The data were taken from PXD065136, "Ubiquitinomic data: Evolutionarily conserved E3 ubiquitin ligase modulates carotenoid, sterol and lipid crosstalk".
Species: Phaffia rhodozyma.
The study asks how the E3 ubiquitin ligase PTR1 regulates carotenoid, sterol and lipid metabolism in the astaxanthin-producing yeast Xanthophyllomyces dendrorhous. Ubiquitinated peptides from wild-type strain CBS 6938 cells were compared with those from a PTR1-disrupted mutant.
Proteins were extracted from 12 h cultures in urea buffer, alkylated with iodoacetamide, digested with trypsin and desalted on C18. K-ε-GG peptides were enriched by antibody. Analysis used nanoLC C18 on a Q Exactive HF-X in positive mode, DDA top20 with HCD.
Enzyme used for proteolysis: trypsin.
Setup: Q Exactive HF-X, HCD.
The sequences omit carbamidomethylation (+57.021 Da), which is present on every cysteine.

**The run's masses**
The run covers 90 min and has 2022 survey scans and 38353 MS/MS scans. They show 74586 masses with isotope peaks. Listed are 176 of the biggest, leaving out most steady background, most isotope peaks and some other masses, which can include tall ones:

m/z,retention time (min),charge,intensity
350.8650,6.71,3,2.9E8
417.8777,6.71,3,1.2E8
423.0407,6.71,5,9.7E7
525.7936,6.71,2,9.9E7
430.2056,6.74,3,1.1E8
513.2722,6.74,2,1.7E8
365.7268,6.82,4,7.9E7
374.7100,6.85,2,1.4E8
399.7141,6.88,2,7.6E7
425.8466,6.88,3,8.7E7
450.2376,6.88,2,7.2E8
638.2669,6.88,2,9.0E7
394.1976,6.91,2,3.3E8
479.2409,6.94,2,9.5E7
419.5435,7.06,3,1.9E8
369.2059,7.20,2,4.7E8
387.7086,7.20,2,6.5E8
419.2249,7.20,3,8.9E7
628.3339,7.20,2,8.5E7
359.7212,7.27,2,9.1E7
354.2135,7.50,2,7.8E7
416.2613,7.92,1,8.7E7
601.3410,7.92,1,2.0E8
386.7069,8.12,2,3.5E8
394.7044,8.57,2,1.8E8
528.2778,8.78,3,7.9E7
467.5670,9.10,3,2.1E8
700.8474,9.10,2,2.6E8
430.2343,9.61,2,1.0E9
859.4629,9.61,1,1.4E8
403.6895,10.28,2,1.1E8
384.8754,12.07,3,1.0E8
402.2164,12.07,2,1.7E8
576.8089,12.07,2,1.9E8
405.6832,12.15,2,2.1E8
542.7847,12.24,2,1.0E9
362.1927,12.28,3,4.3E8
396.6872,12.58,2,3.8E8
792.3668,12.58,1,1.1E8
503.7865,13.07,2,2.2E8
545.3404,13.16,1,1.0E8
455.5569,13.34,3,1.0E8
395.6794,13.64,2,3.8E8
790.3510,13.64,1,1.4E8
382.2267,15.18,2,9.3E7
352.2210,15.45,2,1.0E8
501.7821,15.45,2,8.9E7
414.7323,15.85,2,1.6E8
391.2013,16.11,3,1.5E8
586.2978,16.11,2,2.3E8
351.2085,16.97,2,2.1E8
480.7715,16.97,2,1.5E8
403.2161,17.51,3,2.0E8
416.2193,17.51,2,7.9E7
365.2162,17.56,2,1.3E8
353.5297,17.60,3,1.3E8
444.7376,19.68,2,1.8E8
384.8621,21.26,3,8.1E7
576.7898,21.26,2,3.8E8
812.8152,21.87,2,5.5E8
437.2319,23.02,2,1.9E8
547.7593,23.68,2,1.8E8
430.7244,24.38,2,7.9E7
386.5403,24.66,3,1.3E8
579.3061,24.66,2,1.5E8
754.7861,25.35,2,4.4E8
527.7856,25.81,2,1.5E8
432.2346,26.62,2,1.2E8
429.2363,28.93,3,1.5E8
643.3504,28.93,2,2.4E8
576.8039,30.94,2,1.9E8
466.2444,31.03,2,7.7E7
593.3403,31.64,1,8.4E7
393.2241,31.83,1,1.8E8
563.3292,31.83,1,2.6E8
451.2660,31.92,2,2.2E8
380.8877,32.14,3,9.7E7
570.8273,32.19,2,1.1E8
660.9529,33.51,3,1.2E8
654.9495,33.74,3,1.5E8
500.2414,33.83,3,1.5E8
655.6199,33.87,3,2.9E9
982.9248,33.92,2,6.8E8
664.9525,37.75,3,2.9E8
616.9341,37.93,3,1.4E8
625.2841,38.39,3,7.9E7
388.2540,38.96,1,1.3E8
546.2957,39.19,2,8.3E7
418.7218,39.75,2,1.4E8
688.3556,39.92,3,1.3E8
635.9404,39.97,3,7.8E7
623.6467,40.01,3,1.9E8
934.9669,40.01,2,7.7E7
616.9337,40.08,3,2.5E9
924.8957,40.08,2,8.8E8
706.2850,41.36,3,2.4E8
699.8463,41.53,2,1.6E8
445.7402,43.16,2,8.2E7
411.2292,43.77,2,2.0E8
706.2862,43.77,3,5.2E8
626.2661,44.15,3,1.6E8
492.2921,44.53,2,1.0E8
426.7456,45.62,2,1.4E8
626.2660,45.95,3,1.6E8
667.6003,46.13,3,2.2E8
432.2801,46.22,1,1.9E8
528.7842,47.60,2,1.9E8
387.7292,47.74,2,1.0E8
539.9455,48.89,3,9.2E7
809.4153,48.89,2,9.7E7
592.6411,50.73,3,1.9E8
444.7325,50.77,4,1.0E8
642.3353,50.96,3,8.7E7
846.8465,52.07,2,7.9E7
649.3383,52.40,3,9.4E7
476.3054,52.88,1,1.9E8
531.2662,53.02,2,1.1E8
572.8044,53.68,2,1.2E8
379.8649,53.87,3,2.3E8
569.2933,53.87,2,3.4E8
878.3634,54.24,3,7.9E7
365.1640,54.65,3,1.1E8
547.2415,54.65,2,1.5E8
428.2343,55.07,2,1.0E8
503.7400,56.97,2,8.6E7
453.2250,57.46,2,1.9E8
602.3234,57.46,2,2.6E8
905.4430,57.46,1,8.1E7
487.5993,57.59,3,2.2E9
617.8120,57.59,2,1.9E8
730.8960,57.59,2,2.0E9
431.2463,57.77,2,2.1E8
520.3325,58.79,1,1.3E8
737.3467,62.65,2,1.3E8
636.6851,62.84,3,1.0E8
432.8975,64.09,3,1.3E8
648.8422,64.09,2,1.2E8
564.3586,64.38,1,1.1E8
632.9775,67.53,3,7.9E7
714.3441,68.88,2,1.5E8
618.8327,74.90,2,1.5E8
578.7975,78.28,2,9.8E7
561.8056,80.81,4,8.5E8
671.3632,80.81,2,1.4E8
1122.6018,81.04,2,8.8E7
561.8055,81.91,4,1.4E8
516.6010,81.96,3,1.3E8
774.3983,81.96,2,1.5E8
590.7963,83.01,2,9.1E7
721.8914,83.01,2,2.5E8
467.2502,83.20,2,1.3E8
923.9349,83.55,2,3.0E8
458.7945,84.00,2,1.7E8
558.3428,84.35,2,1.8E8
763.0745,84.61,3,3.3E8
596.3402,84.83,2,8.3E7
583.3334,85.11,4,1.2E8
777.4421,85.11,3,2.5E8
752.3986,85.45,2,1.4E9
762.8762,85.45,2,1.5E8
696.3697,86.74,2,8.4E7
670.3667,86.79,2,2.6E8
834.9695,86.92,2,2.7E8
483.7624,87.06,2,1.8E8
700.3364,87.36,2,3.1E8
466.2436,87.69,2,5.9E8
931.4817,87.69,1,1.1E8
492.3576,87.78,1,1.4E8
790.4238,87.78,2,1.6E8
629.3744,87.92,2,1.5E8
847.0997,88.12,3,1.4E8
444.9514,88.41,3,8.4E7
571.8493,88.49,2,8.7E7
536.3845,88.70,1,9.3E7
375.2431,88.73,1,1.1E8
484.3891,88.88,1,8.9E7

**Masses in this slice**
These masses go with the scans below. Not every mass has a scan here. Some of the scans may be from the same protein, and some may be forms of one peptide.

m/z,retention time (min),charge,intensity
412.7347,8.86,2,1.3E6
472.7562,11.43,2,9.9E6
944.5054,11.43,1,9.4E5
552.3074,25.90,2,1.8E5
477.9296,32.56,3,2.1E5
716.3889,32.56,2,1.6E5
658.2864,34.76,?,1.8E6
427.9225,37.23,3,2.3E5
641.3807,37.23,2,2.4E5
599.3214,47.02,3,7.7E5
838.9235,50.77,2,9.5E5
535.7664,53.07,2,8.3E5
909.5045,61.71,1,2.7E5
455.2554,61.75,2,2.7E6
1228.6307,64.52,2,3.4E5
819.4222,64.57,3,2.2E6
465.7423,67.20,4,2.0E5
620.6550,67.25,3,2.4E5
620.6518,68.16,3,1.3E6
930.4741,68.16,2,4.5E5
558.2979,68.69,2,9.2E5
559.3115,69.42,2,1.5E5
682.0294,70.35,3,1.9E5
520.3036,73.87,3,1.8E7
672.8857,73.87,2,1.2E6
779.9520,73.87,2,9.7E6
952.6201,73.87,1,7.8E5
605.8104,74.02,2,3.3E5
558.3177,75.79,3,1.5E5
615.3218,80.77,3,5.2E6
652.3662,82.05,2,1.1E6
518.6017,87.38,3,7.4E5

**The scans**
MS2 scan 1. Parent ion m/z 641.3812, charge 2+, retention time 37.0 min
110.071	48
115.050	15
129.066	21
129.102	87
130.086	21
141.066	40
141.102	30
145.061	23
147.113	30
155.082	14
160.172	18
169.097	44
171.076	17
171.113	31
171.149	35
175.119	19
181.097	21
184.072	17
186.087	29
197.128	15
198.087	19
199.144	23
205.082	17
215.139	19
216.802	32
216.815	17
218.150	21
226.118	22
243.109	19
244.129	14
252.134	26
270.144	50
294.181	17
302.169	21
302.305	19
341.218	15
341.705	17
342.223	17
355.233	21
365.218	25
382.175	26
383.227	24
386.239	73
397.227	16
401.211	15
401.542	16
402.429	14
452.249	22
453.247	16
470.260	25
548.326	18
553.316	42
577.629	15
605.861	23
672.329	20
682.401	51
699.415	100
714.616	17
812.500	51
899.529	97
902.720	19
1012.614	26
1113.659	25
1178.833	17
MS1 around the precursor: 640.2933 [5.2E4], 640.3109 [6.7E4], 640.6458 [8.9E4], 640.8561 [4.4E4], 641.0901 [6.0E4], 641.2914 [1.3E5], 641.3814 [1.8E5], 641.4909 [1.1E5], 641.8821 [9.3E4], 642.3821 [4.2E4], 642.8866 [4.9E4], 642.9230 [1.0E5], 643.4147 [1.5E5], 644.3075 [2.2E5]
Best candidate: APTLSLGGAKPAAK (confidence 0.99)
From: Eukaryotic peptide chain release factor GTP-binding subunit (A0A0F7SH46, Phaffia rhodozyma)
Assignments:
mz,ion
147.11,y1
218.15,y2
386.24,y4
699.42,y8
812.50,y9
899.53,y10
1012.61,y11
1113.66,y12
605.86,y13^2
169.10,b2
270.14,b3
383.23,b4
470.26,b5
129.10,y1-18
130.09,y1-17
548.33,y12-18^2
252.13,b3-18
365.22,b4-18
452.25,b5-18
141.10,a2
355.23,a4
115.05,int. GG
129.07,int. GA
171.11,int. LG
186.09,int. GGA
197.13,int. TL-18
215.14,int. TL
302.17,int. TLS

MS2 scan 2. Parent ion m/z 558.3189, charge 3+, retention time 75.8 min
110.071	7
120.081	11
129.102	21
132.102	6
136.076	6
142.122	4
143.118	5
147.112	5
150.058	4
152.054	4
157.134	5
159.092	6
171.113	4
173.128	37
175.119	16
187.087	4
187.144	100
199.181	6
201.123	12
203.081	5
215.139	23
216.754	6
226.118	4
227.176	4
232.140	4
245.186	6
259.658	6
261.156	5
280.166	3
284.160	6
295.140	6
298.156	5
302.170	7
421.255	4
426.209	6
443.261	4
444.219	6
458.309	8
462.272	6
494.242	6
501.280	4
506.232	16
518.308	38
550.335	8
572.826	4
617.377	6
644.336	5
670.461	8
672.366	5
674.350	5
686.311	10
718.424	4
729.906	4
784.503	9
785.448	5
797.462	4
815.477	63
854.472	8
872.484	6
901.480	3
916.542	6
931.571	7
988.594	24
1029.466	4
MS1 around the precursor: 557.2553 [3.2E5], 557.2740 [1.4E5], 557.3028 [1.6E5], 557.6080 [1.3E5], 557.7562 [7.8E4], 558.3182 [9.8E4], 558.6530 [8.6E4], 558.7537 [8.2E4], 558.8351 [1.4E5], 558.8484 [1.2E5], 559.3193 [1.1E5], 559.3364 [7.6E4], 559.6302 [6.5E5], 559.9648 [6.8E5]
Best candidate: TISLGGSK(+114.04)PTVPFVR (confidence 0.99)
From: Eukaryotic peptide chain release factor GTP-binding subunit (A0A0F7SH46, Phaffia rhodozyma)
Assignments:
mz,ion
175.12,y1
421.26,y3
518.31,y4
259.66,y4^2
617.38,y5
718.42,y6
815.48,y7
572.83,y9^2
729.91,y13^2
215.14,b2
302.17,b3
501.28,y4-17
797.46,y7-18
284.16,b3-18
187.14,a2
143.12,int. LG-28
171.11,int. LG
173.13,int. IS-28
201.12,int. IS
444.22,int. GGSK(+114.04)
120.08,Imm-F
Likely interfering peptide: KGFNIVLIGR/2 at m/z 558.85, with y2 232.14, y4 458.31, y6 670.46, y7 784.50, y8 931.57, y9 988.59

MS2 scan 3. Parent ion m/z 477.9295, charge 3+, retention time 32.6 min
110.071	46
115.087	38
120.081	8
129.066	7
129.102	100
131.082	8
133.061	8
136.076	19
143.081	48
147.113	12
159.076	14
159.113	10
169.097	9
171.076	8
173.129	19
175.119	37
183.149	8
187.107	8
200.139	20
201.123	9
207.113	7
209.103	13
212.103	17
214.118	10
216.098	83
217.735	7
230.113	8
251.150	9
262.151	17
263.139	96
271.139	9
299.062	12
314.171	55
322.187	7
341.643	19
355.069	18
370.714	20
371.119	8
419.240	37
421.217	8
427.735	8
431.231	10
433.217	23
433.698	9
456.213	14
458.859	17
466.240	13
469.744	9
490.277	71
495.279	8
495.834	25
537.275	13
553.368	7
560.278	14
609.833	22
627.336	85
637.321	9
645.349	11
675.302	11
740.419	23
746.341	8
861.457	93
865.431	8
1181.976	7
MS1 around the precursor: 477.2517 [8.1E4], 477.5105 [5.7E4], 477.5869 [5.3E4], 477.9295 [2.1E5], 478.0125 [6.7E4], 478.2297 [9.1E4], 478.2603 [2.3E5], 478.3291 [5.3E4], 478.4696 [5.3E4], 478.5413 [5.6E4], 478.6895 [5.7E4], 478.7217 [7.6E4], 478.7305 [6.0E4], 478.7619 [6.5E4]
Best candidate: AAASAAKPINNFTR (confidence 0.90)
From: Eukaryotic peptide chain release factor GTP-binding subunit (A0A0F7SH46, Phaffia rhodozyma)
Assignments:
mz,ion
175.12,y1
537.28,y4
861.46,y7
431.23,y7^2
495.28,y8^2
609.83,y11^2
645.35,y12^2
143.08,b2
214.12,b3
115.09,a2
212.10,int. AAS-18
230.11,int. AAS
120.08,Imm-F

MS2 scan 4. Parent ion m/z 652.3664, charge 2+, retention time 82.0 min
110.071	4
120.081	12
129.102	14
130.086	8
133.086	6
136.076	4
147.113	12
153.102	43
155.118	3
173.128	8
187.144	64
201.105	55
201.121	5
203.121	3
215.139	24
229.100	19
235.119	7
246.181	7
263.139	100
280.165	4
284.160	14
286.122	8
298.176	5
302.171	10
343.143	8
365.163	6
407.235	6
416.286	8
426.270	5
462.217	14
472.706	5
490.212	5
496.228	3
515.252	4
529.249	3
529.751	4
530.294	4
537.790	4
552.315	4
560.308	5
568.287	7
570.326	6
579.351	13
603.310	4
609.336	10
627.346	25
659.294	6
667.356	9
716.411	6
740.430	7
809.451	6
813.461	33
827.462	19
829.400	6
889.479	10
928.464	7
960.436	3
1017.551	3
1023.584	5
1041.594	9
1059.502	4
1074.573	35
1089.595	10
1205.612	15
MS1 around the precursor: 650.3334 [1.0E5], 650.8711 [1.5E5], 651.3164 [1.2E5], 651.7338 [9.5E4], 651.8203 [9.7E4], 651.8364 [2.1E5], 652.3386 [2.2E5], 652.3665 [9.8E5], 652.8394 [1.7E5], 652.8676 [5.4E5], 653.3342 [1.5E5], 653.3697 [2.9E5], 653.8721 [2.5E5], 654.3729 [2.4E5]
Best candidate: TISLGGSKPTVPF (confidence 0.60) / another sequence or form (confidence 0.40)
From: Eukaryotic peptide chain release factor GTP-binding subunit (A0A0F7SH46, Phaffia rhodozyma), if the peptide is right
Assignments:
mz,ion
263.14,y2
560.31,y5
889.48,y9
1089.60,y11
215.14,b2
302.17,b3
1041.59,b11
284.16,b3-18
1023.58,b11-18
187.14,a2
280.17,int. PTV-18
298.18,int. PTV
426.27,int. KPTV
120.08,Imm-F

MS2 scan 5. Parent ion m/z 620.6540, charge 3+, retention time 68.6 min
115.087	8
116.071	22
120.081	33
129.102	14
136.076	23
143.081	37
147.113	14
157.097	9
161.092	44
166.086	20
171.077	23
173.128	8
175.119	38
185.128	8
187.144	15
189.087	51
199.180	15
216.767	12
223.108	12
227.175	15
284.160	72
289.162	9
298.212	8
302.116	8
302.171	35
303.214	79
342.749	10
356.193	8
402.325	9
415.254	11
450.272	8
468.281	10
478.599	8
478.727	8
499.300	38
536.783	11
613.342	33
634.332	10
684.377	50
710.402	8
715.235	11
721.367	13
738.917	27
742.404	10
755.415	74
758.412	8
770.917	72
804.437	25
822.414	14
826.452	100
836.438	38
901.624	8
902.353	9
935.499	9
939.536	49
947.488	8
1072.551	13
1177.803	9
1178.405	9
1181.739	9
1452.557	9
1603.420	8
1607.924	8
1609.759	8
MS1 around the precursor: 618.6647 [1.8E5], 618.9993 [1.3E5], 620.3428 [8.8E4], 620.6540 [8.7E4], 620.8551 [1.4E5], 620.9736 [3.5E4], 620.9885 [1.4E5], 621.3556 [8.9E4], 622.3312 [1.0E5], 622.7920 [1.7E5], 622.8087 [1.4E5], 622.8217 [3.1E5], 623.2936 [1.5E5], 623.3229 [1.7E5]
Best candidate: STMGGQLLHLTGM(+15.99)VDKR (confidence 0.99)
From: Eukaryotic peptide chain release factor GTP-binding subunit (A0A0F7SH46, Phaffia rhodozyma)
Assignments:
mz,ion
175.12,y1
303.21,y2
721.37,y6
822.41,y7
935.50,y8
1072.55,y9
536.78,y9^2
742.40,y13^2
770.92,y14^2
836.44,y15^2
189.09,b2
499.30,y4-18
758.41,y7-64
710.40,y13-64^2
738.92,y14-64^2
804.44,y15-64^2
171.08,b2-18
302.12,b3-18
161.09,a2
356.19,int. GGQL

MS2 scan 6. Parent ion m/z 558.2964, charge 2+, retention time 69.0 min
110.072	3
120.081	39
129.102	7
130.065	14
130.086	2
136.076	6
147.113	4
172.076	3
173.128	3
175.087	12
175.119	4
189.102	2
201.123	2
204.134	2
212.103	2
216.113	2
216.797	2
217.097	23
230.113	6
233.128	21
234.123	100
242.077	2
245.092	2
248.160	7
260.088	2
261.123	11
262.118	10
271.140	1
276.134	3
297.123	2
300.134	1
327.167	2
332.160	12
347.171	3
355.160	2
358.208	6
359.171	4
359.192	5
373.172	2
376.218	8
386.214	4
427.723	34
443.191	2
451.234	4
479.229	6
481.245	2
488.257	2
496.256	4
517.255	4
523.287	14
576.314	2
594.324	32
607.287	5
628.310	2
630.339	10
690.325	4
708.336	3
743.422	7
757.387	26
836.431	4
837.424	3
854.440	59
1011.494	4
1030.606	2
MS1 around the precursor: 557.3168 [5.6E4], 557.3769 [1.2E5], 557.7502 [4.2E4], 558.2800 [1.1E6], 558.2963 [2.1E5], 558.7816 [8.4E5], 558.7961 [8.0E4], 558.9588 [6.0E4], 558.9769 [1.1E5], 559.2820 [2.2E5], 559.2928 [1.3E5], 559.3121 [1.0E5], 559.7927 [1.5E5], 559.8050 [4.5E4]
Best candidate: GDSLILMPNR (confidence 0.90)
From: Eukaryotic peptide chain release factor GTP-binding subunit (A0A0F7SH46, Phaffia rhodozyma)
Assignments:
mz,ion
175.12,y1
386.21,y3
517.26,y4
630.34,y5
743.42,y6
260.09,b3
373.17,b4
242.08,b3-18
355.16,b4-18
Likely interfering peptide: NFPYAFQTK/2 at m/z 558.28, with y1 147.11, y2 248.16, b2 262.12, b3 359.17, y3 376.22, y4 523.29, y5 594.32, y6 757.39, y7 854.44

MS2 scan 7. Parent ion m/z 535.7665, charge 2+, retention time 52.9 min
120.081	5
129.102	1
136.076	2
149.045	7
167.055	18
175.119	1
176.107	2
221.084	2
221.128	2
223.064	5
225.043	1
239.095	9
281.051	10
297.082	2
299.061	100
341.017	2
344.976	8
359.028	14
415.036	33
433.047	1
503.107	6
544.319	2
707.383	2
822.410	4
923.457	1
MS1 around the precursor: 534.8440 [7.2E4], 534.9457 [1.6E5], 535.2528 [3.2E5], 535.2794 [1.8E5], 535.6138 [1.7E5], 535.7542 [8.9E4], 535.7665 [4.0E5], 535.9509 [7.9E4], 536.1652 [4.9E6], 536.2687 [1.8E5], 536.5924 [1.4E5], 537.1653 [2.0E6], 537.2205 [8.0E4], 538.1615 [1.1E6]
Best candidate: FTDYAQLGR (confidence 0.90)
From: Eukaryotic peptide chain release factor GTP-binding subunit (A0A0F7SH46, Phaffia rhodozyma)
Assignments:
mz,ion
175.12,y1
544.32,y5
707.38,y6
822.41,y7
923.46,y8
221.13,a2
120.08,Imm-F
136.08,Imm-Y

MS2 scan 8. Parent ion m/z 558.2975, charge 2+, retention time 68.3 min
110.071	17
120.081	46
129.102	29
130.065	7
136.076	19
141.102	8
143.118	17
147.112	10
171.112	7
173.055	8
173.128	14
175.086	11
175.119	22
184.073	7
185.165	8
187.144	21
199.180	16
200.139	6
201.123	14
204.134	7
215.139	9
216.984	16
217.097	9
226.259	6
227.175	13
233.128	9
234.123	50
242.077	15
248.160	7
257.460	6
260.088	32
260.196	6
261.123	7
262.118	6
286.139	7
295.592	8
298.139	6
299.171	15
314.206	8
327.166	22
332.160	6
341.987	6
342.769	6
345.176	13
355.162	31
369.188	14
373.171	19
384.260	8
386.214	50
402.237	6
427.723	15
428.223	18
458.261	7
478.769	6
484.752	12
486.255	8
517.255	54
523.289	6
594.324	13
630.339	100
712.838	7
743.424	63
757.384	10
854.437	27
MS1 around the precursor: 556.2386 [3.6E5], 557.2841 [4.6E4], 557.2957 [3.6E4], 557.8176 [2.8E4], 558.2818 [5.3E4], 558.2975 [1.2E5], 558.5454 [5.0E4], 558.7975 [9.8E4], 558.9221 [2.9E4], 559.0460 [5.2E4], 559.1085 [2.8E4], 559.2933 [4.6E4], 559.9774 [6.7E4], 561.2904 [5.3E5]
The same precursor as scan 6. Shared peaks include scan 6's b3, b4, y1, y3, y4, y5 and y6.
Best candidate: GDSLILMPNR (confidence 0.99)
From: Eukaryotic peptide chain release factor GTP-binding subunit (A0A0F7SH46, Phaffia rhodozyma)
Assignments:
mz,ion
175.12,y1
386.21,y3
517.26,y4
630.34,y5
743.42,y6
173.06,b2
260.09,b3
373.17,b4
486.26,b5
369.19,y3-17
242.08,b3-18
355.16,b4-18
345.18,a4
458.26,a5
314.21,int. SLI
Likely interfering peptide: NFPYAFQTK/2 at m/z 558.28, with y1 147.11, y2 248.16, b2 262.12, y4 523.29, y5 594.32, y6 757.38, y7 854.44

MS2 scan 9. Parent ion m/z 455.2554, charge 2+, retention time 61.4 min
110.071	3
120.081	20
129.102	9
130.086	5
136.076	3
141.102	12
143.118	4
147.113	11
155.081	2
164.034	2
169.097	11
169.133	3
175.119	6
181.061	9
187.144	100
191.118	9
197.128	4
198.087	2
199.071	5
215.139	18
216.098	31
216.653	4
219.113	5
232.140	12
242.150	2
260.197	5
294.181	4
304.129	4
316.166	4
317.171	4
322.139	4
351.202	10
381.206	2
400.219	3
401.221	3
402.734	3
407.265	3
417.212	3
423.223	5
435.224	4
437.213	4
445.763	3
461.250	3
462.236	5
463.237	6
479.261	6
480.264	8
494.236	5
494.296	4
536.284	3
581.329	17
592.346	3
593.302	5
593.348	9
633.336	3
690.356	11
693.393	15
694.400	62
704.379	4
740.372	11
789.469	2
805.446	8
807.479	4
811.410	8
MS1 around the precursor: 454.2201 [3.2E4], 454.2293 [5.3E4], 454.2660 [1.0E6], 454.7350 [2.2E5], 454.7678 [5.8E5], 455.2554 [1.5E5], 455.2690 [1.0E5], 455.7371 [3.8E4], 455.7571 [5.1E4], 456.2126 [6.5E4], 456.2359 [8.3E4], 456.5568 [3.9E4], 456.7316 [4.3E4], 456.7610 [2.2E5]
Best candidate: SQISSFLK (confidence 0.99)
From: Eukaryotic peptide chain release factor GTP-binding subunit (A0A0F7SH46, Phaffia rhodozyma)
Assignments:
mz,ion
147.11,y1
260.20,y2
407.27,y3
494.30,y4
581.33,y5
216.10,b2
129.10,y1-18
130.09,y1-17
805.45,y7-17
402.73,y7-18^2
198.09,b2-18
199.07,b2-17
304.13,int. SSF-18
322.14,int. SSF
435.22,int. ISSF
120.08,Imm-F
Likely interfering peptide: TLTIQGFK/2 at m/z 454.27, with b2 215.14, y2 294.18, y3 351.20, y4 479.26, y5 592.35, y6 693.39

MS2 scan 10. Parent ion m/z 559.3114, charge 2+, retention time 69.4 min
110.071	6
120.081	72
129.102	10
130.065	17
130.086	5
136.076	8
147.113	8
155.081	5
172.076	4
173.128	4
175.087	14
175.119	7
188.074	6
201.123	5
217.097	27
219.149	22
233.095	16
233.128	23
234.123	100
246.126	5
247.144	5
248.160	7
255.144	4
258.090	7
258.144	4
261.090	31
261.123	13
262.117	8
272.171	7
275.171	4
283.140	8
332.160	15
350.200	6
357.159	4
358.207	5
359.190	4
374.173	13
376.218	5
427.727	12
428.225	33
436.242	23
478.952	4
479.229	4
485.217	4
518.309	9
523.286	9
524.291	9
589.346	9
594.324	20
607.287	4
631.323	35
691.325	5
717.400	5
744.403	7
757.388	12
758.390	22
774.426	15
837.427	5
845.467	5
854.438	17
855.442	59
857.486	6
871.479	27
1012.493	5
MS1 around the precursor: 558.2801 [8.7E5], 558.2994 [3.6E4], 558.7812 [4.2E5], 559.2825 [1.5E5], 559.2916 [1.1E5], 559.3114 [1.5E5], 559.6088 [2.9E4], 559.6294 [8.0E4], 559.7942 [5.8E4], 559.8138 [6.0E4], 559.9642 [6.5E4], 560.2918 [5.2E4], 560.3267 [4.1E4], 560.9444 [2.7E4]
Best candidate: FVPGQAFVPR (confidence 0.99)
From: Eukaryotic peptide chain release factor GTP-binding subunit (A0A0F7SH46, Phaffia rhodozyma)
Assignments:
mz,ion
175.12,y1
272.17,y2
518.31,y4
589.35,y5
717.40,y6
774.43,y7
871.48,y8
436.24,y8^2
247.14,b2
255.14,y2-17
427.73,y8-17^2
219.15,a2
283.14,int. PGQ
120.08,Imm-F

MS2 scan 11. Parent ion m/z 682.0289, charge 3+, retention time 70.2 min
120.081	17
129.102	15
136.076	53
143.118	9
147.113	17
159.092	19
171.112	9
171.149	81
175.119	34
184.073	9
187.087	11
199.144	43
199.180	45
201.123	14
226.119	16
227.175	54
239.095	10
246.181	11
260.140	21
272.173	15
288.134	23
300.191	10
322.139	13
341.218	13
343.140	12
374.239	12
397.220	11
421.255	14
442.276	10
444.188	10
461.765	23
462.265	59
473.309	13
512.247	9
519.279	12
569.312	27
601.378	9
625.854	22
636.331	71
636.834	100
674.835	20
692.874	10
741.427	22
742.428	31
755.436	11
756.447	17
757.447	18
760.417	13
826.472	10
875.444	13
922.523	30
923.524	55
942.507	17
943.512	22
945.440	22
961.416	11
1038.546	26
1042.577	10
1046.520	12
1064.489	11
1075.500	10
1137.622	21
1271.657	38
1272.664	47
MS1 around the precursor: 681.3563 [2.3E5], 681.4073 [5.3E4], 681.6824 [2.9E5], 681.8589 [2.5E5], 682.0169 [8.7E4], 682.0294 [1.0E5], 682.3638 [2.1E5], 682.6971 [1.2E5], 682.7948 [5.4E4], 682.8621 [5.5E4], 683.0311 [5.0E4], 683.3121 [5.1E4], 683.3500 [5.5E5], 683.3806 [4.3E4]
Best candidate: VVTWSSLPGK(+114.04)DGTEVGAVK (confidence 0.99)
From: GNAT domain (A0A0F7SEU1, Phaffia rhodozyma)
Assignments:
mz,ion
147.11,y1
246.18,y2
374.24,y4
473.31,y5
760.42,y8
875.44,y9
1271.66,y12
636.33,y12^2
692.87,y13^2
199.14,b2
300.19,b3
129.10,y1-18
171.15,a2
397.22,int. PGK(+114.04)
512.25,int. PGK(+114.04)D
159.09,Imm-W
636.83,y12^2 isotope
1272.66,y12 isotope

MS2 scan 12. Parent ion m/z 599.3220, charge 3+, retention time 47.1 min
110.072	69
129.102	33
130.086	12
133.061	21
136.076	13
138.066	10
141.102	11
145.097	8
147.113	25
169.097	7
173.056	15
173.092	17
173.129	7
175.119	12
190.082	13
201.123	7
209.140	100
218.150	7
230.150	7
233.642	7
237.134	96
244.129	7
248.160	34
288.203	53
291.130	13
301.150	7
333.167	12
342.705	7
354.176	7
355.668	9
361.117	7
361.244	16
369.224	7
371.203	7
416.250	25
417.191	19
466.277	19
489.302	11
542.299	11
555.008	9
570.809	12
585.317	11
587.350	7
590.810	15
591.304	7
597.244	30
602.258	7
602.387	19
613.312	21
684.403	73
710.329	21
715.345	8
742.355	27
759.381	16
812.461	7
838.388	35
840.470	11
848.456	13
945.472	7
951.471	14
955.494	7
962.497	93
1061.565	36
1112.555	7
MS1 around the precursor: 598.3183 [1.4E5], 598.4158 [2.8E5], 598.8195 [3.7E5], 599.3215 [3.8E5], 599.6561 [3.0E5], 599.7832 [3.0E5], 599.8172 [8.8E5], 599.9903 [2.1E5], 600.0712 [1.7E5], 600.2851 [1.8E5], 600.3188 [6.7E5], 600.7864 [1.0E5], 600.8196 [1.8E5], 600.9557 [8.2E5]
Best candidate: RMEPVEK(+114.04)QPALDIR (confidence 0.99)
From: GNAT domain (A0A0F7SEU1, Phaffia rhodozyma)
Assignments:
mz,ion
175.12,y1
288.20,y2
587.35,y5
684.40,y6
342.71,y6^2
812.46,y7
417.19,b3
613.31,b5
742.36,b6
1112.56,b8
585.32,a5
Likely interfering peptide: HVNMDIQLTK/2 at m/z 599.82, with y1 147.11, b2 237.13, y2 248.16, y3 361.24, y4 489.30, b5 597.24, y5 602.39, b6 710.33, b7 838.39, y7 848.46, b8 951.47, y8 962.50, y9 1061.57

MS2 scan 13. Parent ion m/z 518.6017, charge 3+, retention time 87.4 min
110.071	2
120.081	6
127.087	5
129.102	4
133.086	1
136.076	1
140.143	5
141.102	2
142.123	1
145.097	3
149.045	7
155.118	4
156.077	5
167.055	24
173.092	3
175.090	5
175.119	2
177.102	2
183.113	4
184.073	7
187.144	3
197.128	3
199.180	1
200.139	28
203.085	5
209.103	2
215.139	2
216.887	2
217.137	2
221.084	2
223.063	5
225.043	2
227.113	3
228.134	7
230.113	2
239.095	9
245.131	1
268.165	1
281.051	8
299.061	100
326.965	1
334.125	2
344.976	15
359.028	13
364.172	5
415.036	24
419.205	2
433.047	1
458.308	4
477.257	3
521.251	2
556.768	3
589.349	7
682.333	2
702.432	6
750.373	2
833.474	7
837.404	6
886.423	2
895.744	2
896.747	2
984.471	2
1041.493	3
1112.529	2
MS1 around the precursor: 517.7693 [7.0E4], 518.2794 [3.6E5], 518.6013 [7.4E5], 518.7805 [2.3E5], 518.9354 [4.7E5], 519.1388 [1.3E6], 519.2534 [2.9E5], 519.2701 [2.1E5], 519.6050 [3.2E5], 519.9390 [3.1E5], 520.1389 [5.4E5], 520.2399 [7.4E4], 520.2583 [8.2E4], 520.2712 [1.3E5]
Best candidate: NIITAGFSCILHAH (confidence 0.99)
From: Eukaryotic peptide chain release factor GTP-binding subunit (A0A0F7SH46, Phaffia rhodozyma)
Assignments:
mz,ion
156.08,y1
227.11,y2
364.17,y3
477.26,y4
750.37,y6
837.40,y7
419.21,y7^2
984.47,y8
1041.49,y9
521.25,y9^2
1112.53,y10
556.77,y10^2
228.13,b2
209.10,y2-18
200.14,a2
110.07,Imm-H
120.08,Imm-F

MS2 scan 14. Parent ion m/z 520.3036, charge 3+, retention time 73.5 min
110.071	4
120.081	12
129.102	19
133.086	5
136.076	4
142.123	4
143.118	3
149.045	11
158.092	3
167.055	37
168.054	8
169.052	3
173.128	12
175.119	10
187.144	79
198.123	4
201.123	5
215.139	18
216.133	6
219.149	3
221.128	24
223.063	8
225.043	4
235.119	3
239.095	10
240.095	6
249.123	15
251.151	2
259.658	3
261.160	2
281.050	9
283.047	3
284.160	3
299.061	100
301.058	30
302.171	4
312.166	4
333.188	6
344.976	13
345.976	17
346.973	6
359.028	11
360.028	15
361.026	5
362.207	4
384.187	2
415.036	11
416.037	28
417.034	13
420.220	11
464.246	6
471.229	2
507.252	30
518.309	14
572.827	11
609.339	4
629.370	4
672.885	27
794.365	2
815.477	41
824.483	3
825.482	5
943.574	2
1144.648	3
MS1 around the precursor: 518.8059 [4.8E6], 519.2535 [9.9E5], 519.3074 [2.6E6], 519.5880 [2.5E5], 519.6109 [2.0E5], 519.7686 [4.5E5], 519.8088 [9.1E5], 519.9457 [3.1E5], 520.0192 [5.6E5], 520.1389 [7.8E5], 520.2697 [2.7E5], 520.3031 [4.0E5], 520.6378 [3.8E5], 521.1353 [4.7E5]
Compared with scan 2, this peptide measures about 114.05 Da lighter. Recurring here: that scan's b2, b3, y1, y4, y4^2 and y7. Moved by the same mass, divided by the ion's charge: scan 2's y13^2 to 672.89.
Best candidate: TISLGGSKPTVPFVR (confidence 0.99)
From: Eukaryotic peptide chain release factor GTP-binding subunit (A0A0F7SH46, Phaffia rhodozyma)
Assignments:
mz,ion
175.12,y1
518.31,y4
259.66,y4^2
815.48,y7
943.57,y8
1144.65,y11
572.83,y11^2
629.37,y12^2
672.89,y13^2
215.14,b2
302.17,b3
158.09,y1-17
284.16,b3-18
187.14,a2
120.08,Imm-F

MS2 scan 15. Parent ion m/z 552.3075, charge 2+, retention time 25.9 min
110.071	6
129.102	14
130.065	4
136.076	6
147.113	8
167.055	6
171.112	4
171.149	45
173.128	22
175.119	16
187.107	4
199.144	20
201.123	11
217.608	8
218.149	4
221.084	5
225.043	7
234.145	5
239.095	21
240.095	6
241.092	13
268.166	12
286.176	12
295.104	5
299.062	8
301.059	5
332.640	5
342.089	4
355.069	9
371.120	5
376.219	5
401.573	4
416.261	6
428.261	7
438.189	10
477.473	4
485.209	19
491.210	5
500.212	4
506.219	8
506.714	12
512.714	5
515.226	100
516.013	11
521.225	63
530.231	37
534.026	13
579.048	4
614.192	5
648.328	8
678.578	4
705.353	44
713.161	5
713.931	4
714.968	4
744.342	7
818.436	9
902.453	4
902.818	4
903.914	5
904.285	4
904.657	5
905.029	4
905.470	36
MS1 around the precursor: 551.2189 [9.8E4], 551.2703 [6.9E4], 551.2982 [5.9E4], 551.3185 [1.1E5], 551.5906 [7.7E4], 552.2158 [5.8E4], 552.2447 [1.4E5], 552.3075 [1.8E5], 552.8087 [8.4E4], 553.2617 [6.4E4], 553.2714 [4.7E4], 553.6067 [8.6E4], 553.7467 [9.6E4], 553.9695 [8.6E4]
Best candidate: VVSLGGGSAAASK (confidence 0.99)
From: Eukaryotic peptide chain release factor GTP-binding subunit (A0A0F7SH46, Phaffia rhodozyma)
Assignments:
mz,ion
147.11,y1
234.15,y2
376.22,y4
648.33,y8
705.35,y9
818.44,y10
905.47,y11
199.14,b2
286.18,b3
129.10,y1-18
268.17,b3-18
171.15,a2

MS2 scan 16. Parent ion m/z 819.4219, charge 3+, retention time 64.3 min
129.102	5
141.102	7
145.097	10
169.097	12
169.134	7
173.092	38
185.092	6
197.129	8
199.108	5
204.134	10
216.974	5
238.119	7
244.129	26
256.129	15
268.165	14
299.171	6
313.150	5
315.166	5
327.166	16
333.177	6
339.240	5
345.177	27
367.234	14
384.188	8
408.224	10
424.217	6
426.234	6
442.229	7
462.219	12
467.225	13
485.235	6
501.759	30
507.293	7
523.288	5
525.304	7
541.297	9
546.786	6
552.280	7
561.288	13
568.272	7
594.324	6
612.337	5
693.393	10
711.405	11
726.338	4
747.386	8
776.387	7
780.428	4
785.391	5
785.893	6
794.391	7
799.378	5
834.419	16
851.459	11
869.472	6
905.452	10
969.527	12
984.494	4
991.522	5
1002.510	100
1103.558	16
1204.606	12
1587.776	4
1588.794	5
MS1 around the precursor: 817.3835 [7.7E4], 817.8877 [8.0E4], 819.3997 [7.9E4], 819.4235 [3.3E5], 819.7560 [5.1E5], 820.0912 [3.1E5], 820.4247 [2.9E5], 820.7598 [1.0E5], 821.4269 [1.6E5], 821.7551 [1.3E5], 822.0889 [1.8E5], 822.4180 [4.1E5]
Best candidate: TAATPVAVSAPASGATTPASSVVEEGK (confidence 0.99)
From: Eukaryotic peptide chain release factor GTP-binding subunit (A0A0F7SH46, Phaffia rhodozyma)
Assignments:
mz,ion
204.13,y2
333.18,y3
462.22,y4
561.29,y5
747.39,y7
834.42,y8
905.45,y9
1002.51,y10
501.76,y10^2
1103.56,y11
552.28,y11^2
1204.61,y12
1587.78,y17
794.39,y17^2
173.09,b2
244.13,b3
345.18,b4
442.23,b5
541.30,b6
612.34,b7
711.41,b8
869.47,b10
129.10,y1-18
315.17,y3-18
984.49,y10-18
785.39,y17-18^2
327.17,b4-18
424.22,b5-18
523.29,b6-18
594.32,b7-18
693.39,b8-18
780.43,b9-18
851.46,b10-18
145.10,a2
141.10,int. AP-28
169.10,int. AP
169.13,int. PV-28
197.13,int. PV
199.11,int. TP
238.12,int. SAP-18
256.13,int. SAP
268.17,int. PVA
313.15,int. PASG
367.23,int. PVAV
384.19,int. PASGA
485.24,int. PASGAT
525.30,int. PVAVSA
785.89,y17-18^2 isotope

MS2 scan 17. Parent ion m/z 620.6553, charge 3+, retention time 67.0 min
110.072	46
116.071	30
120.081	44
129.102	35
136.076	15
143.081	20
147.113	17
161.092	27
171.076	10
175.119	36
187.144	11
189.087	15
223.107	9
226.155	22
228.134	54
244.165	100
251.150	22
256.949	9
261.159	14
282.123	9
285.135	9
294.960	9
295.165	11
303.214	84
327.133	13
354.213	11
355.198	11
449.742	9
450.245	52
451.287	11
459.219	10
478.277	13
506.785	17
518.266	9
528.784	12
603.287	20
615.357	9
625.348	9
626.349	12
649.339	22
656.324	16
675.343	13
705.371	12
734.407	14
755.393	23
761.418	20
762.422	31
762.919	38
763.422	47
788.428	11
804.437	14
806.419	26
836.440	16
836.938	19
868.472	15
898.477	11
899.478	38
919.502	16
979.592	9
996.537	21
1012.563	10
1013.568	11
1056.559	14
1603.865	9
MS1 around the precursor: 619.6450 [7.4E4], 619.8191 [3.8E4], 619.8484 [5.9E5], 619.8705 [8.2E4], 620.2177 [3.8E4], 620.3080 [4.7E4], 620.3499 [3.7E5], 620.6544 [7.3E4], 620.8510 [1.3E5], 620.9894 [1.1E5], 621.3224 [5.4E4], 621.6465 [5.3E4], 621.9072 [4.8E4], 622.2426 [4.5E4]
Same precursor as scan 5, but 2 min earlier. A modification may sit on another residue here, which would move the fragments between the two sites. Shared peaks include that scan's b2, y1, y2 and y15^2.
Best candidate: STM(+15.99)GGQLLHLTGMVDKR (confidence 0.99)
From: Eukaryotic peptide chain release factor GTP-binding subunit (A0A0F7SH46, Phaffia rhodozyma)
Assignments:
mz,ion
175.12,y1
303.21,y2
705.37,y6
806.42,y7
919.50,y8
1056.56,y9
528.78,y9^2
734.41,y13^2
762.92,y14^2
836.44,y15^2
189.09,b2
804.44,y15-64^2
171.08,b2-18
161.09,a2
110.07,Imm-H
763.42,y14^2 isotope
836.94,y15^2 isotope

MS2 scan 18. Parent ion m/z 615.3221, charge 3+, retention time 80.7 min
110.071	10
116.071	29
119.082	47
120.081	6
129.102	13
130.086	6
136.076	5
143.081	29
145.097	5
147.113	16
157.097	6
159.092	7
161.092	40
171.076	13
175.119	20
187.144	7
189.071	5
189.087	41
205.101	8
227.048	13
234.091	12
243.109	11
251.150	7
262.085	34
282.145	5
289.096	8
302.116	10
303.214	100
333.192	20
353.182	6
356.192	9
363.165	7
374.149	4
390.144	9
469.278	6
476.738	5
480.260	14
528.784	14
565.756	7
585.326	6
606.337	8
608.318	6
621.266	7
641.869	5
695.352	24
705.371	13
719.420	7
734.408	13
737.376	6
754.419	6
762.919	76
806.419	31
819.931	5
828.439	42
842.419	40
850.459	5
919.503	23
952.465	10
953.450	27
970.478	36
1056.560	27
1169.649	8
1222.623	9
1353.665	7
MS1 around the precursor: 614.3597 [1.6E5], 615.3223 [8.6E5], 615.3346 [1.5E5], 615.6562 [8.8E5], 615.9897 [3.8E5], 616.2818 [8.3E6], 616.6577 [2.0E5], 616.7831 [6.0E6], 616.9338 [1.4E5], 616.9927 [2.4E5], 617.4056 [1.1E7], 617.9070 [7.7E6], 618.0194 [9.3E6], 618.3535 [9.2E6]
Relative to scan 5, this peptide measures about 16.00 Da lighter. Recurring here: scan 5's b2, y1 and y2. Shifted by that mass, divided by the ion's charge: that scan's y6 to 705.37, y7 to 806.42, y8 to 919.50, y9 to 1056.56, y9^2 to 528.78.
Best candidate: STMGGQLLHLTGMVDKR (confidence 0.99)
From: Eukaryotic peptide chain release factor GTP-binding subunit (A0A0F7SH46, Phaffia rhodozyma)
Assignments:
mz,ion
175.12,y1
303.21,y2
705.37,y6
806.42,y7
919.50,y8
1056.56,y9
528.78,y9^2
1169.65,y10
585.33,y10^2
641.87,y11^2
734.41,y13^2
762.92,y14^2
828.44,y15^2
189.09,b2
819.93,y15-17^2
171.08,b2-18
302.12,b3-18
161.09,a2
189.07,int. MG
243.11,int. GGQ
251.15,int. LH
356.19,int. GGQL
374.15,int. MGGQ
110.07,Imm-H
Likely interfering peptide: TCQFSQFWK/2 at m/z 616.28, with y1 147.11, b2 262.09, y2 333.19, b3 390.14, y3 480.26, y4 608.32, y5 695.35, y6 842.42, y7 970.48

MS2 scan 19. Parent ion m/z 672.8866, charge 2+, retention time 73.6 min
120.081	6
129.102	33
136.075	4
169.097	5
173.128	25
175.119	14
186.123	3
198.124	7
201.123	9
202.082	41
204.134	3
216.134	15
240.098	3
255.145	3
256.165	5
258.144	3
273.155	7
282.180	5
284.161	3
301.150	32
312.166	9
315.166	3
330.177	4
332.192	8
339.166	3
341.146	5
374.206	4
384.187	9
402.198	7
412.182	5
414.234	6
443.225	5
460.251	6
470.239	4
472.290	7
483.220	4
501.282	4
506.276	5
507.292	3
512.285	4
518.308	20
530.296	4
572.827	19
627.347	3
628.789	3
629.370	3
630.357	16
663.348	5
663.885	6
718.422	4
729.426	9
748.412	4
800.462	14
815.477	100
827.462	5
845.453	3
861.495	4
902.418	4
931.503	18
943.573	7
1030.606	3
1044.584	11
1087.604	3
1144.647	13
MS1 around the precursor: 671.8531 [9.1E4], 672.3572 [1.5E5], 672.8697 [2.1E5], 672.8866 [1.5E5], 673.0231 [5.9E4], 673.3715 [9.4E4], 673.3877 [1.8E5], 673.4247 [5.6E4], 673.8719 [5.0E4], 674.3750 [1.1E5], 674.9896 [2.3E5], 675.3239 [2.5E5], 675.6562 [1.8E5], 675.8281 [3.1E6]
Against scan 14, this peptide measures about 214.13 Da lighter. The two peak together, so the shorter may have broken off the longer in the ion source. Recurring here: that scan's y1, y4, y7, y8, y11, y11^2 and y12^2.
Best candidate: SLGGSKPTVPFVR (confidence 0.99)
From: Eukaryotic peptide chain release factor GTP-binding subunit (A0A0F7SH46, Phaffia rhodozyma)
Assignments:
mz,ion
175.12,y1
518.31,y4
718.42,y6
815.48,y7
943.57,y8
472.29,y8^2
1030.61,y9
1144.65,y11
572.83,y11^2
629.37,y12^2
201.12,b2
258.14,b3
315.17,b4
402.20,b5
530.30,b6
627.35,b7
827.46,b9
414.23,b9^2
501.28,y4-17
507.29,y9-17^2
384.19,b5-18
512.29,b6-18
173.13,a2
374.21,a5
663.89,prec-18^2
198.12,int. SK-18
202.08,int. GGS
216.13,int. SK
255.15,int. GSK-18
273.16,int. GSK
330.18,int. GGSK
120.08,Imm-F

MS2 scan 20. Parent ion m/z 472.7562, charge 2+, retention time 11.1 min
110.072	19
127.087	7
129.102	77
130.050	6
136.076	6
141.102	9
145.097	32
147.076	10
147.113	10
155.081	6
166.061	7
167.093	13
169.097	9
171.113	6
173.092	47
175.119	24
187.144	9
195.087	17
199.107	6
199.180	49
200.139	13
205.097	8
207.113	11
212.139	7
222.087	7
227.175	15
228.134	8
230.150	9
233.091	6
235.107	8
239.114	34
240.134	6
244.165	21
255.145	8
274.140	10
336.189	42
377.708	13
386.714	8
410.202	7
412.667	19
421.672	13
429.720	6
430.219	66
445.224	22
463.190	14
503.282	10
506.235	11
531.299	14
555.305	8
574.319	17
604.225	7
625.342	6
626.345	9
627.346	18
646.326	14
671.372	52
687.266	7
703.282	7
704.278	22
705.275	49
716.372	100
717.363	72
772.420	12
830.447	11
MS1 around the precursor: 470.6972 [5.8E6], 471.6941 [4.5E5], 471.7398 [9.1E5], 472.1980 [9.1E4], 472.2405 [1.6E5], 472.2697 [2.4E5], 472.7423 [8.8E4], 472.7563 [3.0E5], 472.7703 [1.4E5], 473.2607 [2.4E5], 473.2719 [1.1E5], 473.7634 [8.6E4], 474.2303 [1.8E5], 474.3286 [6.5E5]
Best candidate: TATPAASTPK (confidence 0.99)
From: Eukaryotic peptide chain release factor GTP-binding subunit (A0A0F7SH46, Phaffia rhodozyma)
Assignments:
mz,ion
147.11,y1
244.17,y2
503.28,y5
574.32,y6
671.37,y7
336.19,y7^2
772.42,y8
386.71,y8^2
173.09,b2
274.14,b3
129.10,y1-18
377.71,y8-18^2
155.08,b2-18
145.10,a2
240.13,int. PAA

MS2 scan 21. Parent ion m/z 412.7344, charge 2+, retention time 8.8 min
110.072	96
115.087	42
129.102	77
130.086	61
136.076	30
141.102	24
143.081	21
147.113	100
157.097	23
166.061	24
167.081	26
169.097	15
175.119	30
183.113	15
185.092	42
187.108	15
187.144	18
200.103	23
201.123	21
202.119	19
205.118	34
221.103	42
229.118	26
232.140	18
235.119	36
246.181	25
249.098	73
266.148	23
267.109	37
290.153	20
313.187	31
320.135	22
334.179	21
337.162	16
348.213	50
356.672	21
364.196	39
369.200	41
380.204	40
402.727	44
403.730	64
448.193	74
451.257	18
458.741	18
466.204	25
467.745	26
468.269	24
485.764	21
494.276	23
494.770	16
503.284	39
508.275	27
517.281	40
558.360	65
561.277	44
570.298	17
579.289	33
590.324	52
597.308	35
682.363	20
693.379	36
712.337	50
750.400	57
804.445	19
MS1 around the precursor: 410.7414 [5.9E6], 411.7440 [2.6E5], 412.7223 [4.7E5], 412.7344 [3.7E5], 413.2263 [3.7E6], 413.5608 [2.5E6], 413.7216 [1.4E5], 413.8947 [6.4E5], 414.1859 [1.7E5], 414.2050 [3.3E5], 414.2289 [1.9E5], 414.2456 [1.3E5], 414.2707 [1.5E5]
Best candidate: EHAQLVK (confidence 0.99)
From: Eukaryotic peptide chain release factor GTP-binding subunit (A0A0F7SH46, Phaffia rhodozyma)
Assignments:
mz,ion
147.11,y1
246.18,y2
558.36,y5
348.21,y6^2
267.11,b2
466.20,b4
579.29,b5
129.10,y1-18
130.09,y1-17
249.10,b2-18
320.14,b3-18
448.19,b4-18
561.28,b5-18
403.73,prec-18^2
313.19,int. AQL
337.16,int. HAQ
110.07,Imm-H
Likely interfering peptide: LDEVHGR/2 at m/z 413.21, with y1 175.12, b2 229.12, y2 232.14, y3 369.20, y4 468.27, y5 597.31, y6 712.34

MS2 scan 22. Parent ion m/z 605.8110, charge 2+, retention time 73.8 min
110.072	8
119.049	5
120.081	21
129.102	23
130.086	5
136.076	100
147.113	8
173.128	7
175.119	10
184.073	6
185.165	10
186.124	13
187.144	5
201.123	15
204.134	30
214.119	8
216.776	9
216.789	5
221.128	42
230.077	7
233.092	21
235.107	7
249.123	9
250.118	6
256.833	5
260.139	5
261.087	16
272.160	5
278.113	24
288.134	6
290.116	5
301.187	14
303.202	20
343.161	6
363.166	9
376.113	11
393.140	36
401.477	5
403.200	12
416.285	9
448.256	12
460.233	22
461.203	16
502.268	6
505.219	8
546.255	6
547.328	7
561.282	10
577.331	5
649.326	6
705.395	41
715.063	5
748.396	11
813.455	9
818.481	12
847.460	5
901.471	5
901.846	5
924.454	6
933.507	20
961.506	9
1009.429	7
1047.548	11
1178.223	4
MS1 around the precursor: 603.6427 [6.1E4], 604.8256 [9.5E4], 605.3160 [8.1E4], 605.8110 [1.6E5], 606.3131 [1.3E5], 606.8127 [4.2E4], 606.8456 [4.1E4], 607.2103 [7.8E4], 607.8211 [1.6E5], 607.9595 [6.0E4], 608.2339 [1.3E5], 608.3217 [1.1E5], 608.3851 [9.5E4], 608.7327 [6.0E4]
Best candidate: YNDLGTMLVGK (confidence 0.99)
From: Eukaryotic peptide chain release factor GTP-binding subunit (A0A0F7SH46, Phaffia rhodozyma)
Assignments:
mz,ion
147.11,y1
204.13,y2
303.20,y3
416.29,y4
547.33,y5
705.40,y7
818.48,y8
933.51,y9
1047.55,y10
278.11,b2
393.14,b3
129.10,y1-18
130.09,y1-17
186.12,y2-18
261.09,b2-17
376.11,b3-17
250.12,a2
230.08,int. ND
272.16,int. LGT
290.12,int. GTM
343.16,int. NDL
403.20,int. LGTM
136.08,Imm-Y

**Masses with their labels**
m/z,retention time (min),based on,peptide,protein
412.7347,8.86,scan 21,EHAQLVK,Eukaryotic peptide chain release factor GTP-binding subunit (A0A0F7SH46)
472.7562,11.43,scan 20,TATPAASTPK,Eukaryotic peptide chain release factor GTP-binding subunit (A0A0F7SH46)
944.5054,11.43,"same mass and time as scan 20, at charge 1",TATPAASTPK,Eukaryotic peptide chain release factor GTP-binding subunit (A0A0F7SH46)
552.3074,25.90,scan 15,VVSLGGGSAAASK,Eukaryotic peptide chain release factor GTP-binding subunit (A0A0F7SH46)
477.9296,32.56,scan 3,AAASAAKPINNFTR,Eukaryotic peptide chain release factor GTP-binding subunit (A0A0F7SH46)
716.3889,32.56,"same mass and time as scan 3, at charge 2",AAASAAKPINNFTR,Eukaryotic peptide chain release factor GTP-binding subunit (A0A0F7SH46)
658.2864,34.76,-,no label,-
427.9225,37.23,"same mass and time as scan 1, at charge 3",APTLSLGGAKPAAK,Eukaryotic peptide chain release factor GTP-binding subunit (A0A0F7SH46)
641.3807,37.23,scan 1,APTLSLGGAKPAAK,Eukaryotic peptide chain release factor GTP-binding subunit (A0A0F7SH46)
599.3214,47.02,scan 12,RMEPVEK(+114.04)QPALDIR,GNAT domain (A0A0F7SEU1)
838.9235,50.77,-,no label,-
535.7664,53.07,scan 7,FTDYAQLGR,Eukaryotic peptide chain release factor GTP-binding subunit (A0A0F7SH46)
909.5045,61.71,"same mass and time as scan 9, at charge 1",SQISSFLK,Eukaryotic peptide chain release factor GTP-binding subunit (A0A0F7SH46)
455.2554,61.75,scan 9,SQISSFLK,Eukaryotic peptide chain release factor GTP-binding subunit (A0A0F7SH46)
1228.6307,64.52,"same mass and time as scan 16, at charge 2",TAATPVAVSAPASGATTPASSVVEEGK,Eukaryotic peptide chain release factor GTP-binding subunit (A0A0F7SH46)
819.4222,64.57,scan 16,TAATPVAVSAPASGATTPASSVVEEGK,Eukaryotic peptide chain release factor GTP-binding subunit (A0A0F7SH46)
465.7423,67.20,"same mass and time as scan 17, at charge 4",STM(+15.99)GGQLLHLTGMVDKR,Eukaryotic peptide chain release factor GTP-binding subunit (A0A0F7SH46)
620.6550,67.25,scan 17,STM(+15.99)GGQLLHLTGMVDKR,Eukaryotic peptide chain release factor GTP-binding subunit (A0A0F7SH46)
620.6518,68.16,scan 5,STMGGQLLHLTGM(+15.99)VDKR,Eukaryotic peptide chain release factor GTP-binding subunit (A0A0F7SH46)
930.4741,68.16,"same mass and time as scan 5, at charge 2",STMGGQLLHLTGM(+15.99)VDKR,Eukaryotic peptide chain release factor GTP-binding subunit (A0A0F7SH46)
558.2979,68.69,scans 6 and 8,GDSLILMPNR,Eukaryotic peptide chain release factor GTP-binding subunit (A0A0F7SH46)
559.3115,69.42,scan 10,FVPGQAFVPR,Eukaryotic peptide chain release factor GTP-binding subunit (A0A0F7SH46)
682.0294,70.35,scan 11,VVTWSSLPGK(+114.04)DGTEVGAVK,GNAT domain (A0A0F7SEU1)
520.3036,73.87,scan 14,TISLGGSKPTVPFVR,Eukaryotic peptide chain release factor GTP-binding subunit (A0A0F7SH46)
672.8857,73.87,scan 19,SLGGSKPTVPFVR,Eukaryotic peptide chain release factor GTP-binding subunit (A0A0F7SH46)
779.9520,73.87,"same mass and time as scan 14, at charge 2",TISLGGSKPTVPFVR,Eukaryotic peptide chain release factor GTP-binding subunit (A0A0F7SH46)
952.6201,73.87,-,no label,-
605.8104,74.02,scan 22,YNDLGTMLVGK,Eukaryotic peptide chain release factor GTP-binding subunit (A0A0F7SH46)
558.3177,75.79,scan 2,TISLGGSK(+114.04)PTVPFVR,Eukaryotic peptide chain release factor GTP-binding subunit (A0A0F7SH46)
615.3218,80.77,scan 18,STMGGQLLHLTGMVDKR,Eukaryotic peptide chain release factor GTP-binding subunit (A0A0F7SH46)
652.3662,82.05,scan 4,TISLGGSKPTVPF (uncertain),"Eukaryotic peptide chain release factor GTP-binding subunit (A0A0F7SH46), if the peptide is right"
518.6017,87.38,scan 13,NIITAGFSCILHAH,Eukaryotic peptide chain release factor GTP-binding subunit (A0A0F7SH46)

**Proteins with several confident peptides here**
- Scans 1, 2, 3, 5, 6, 7, 8, 9, 10, 13, 14, 15, 16, 17, 18, 19, 20, 21 and 22: 15 peptides of Eukaryotic peptide chain release factor GTP-binding subunit (A0A0F7SH46, Phaffia rhodozyma). These scans cover residues 17-26, 153-167, 177-213, 220-260, 313-329, 427-433, 464-471, 536-546, 555-564, 631-644 and 695-703 of its 741 residues. Scan 4 may belong here too.
- Scans 11 and 12: 2 peptides of GNAT domain (A0A0F7SEU1, Phaffia rhodozyma). These scans cover residues 35-48 and 211-229 of its 244 residues.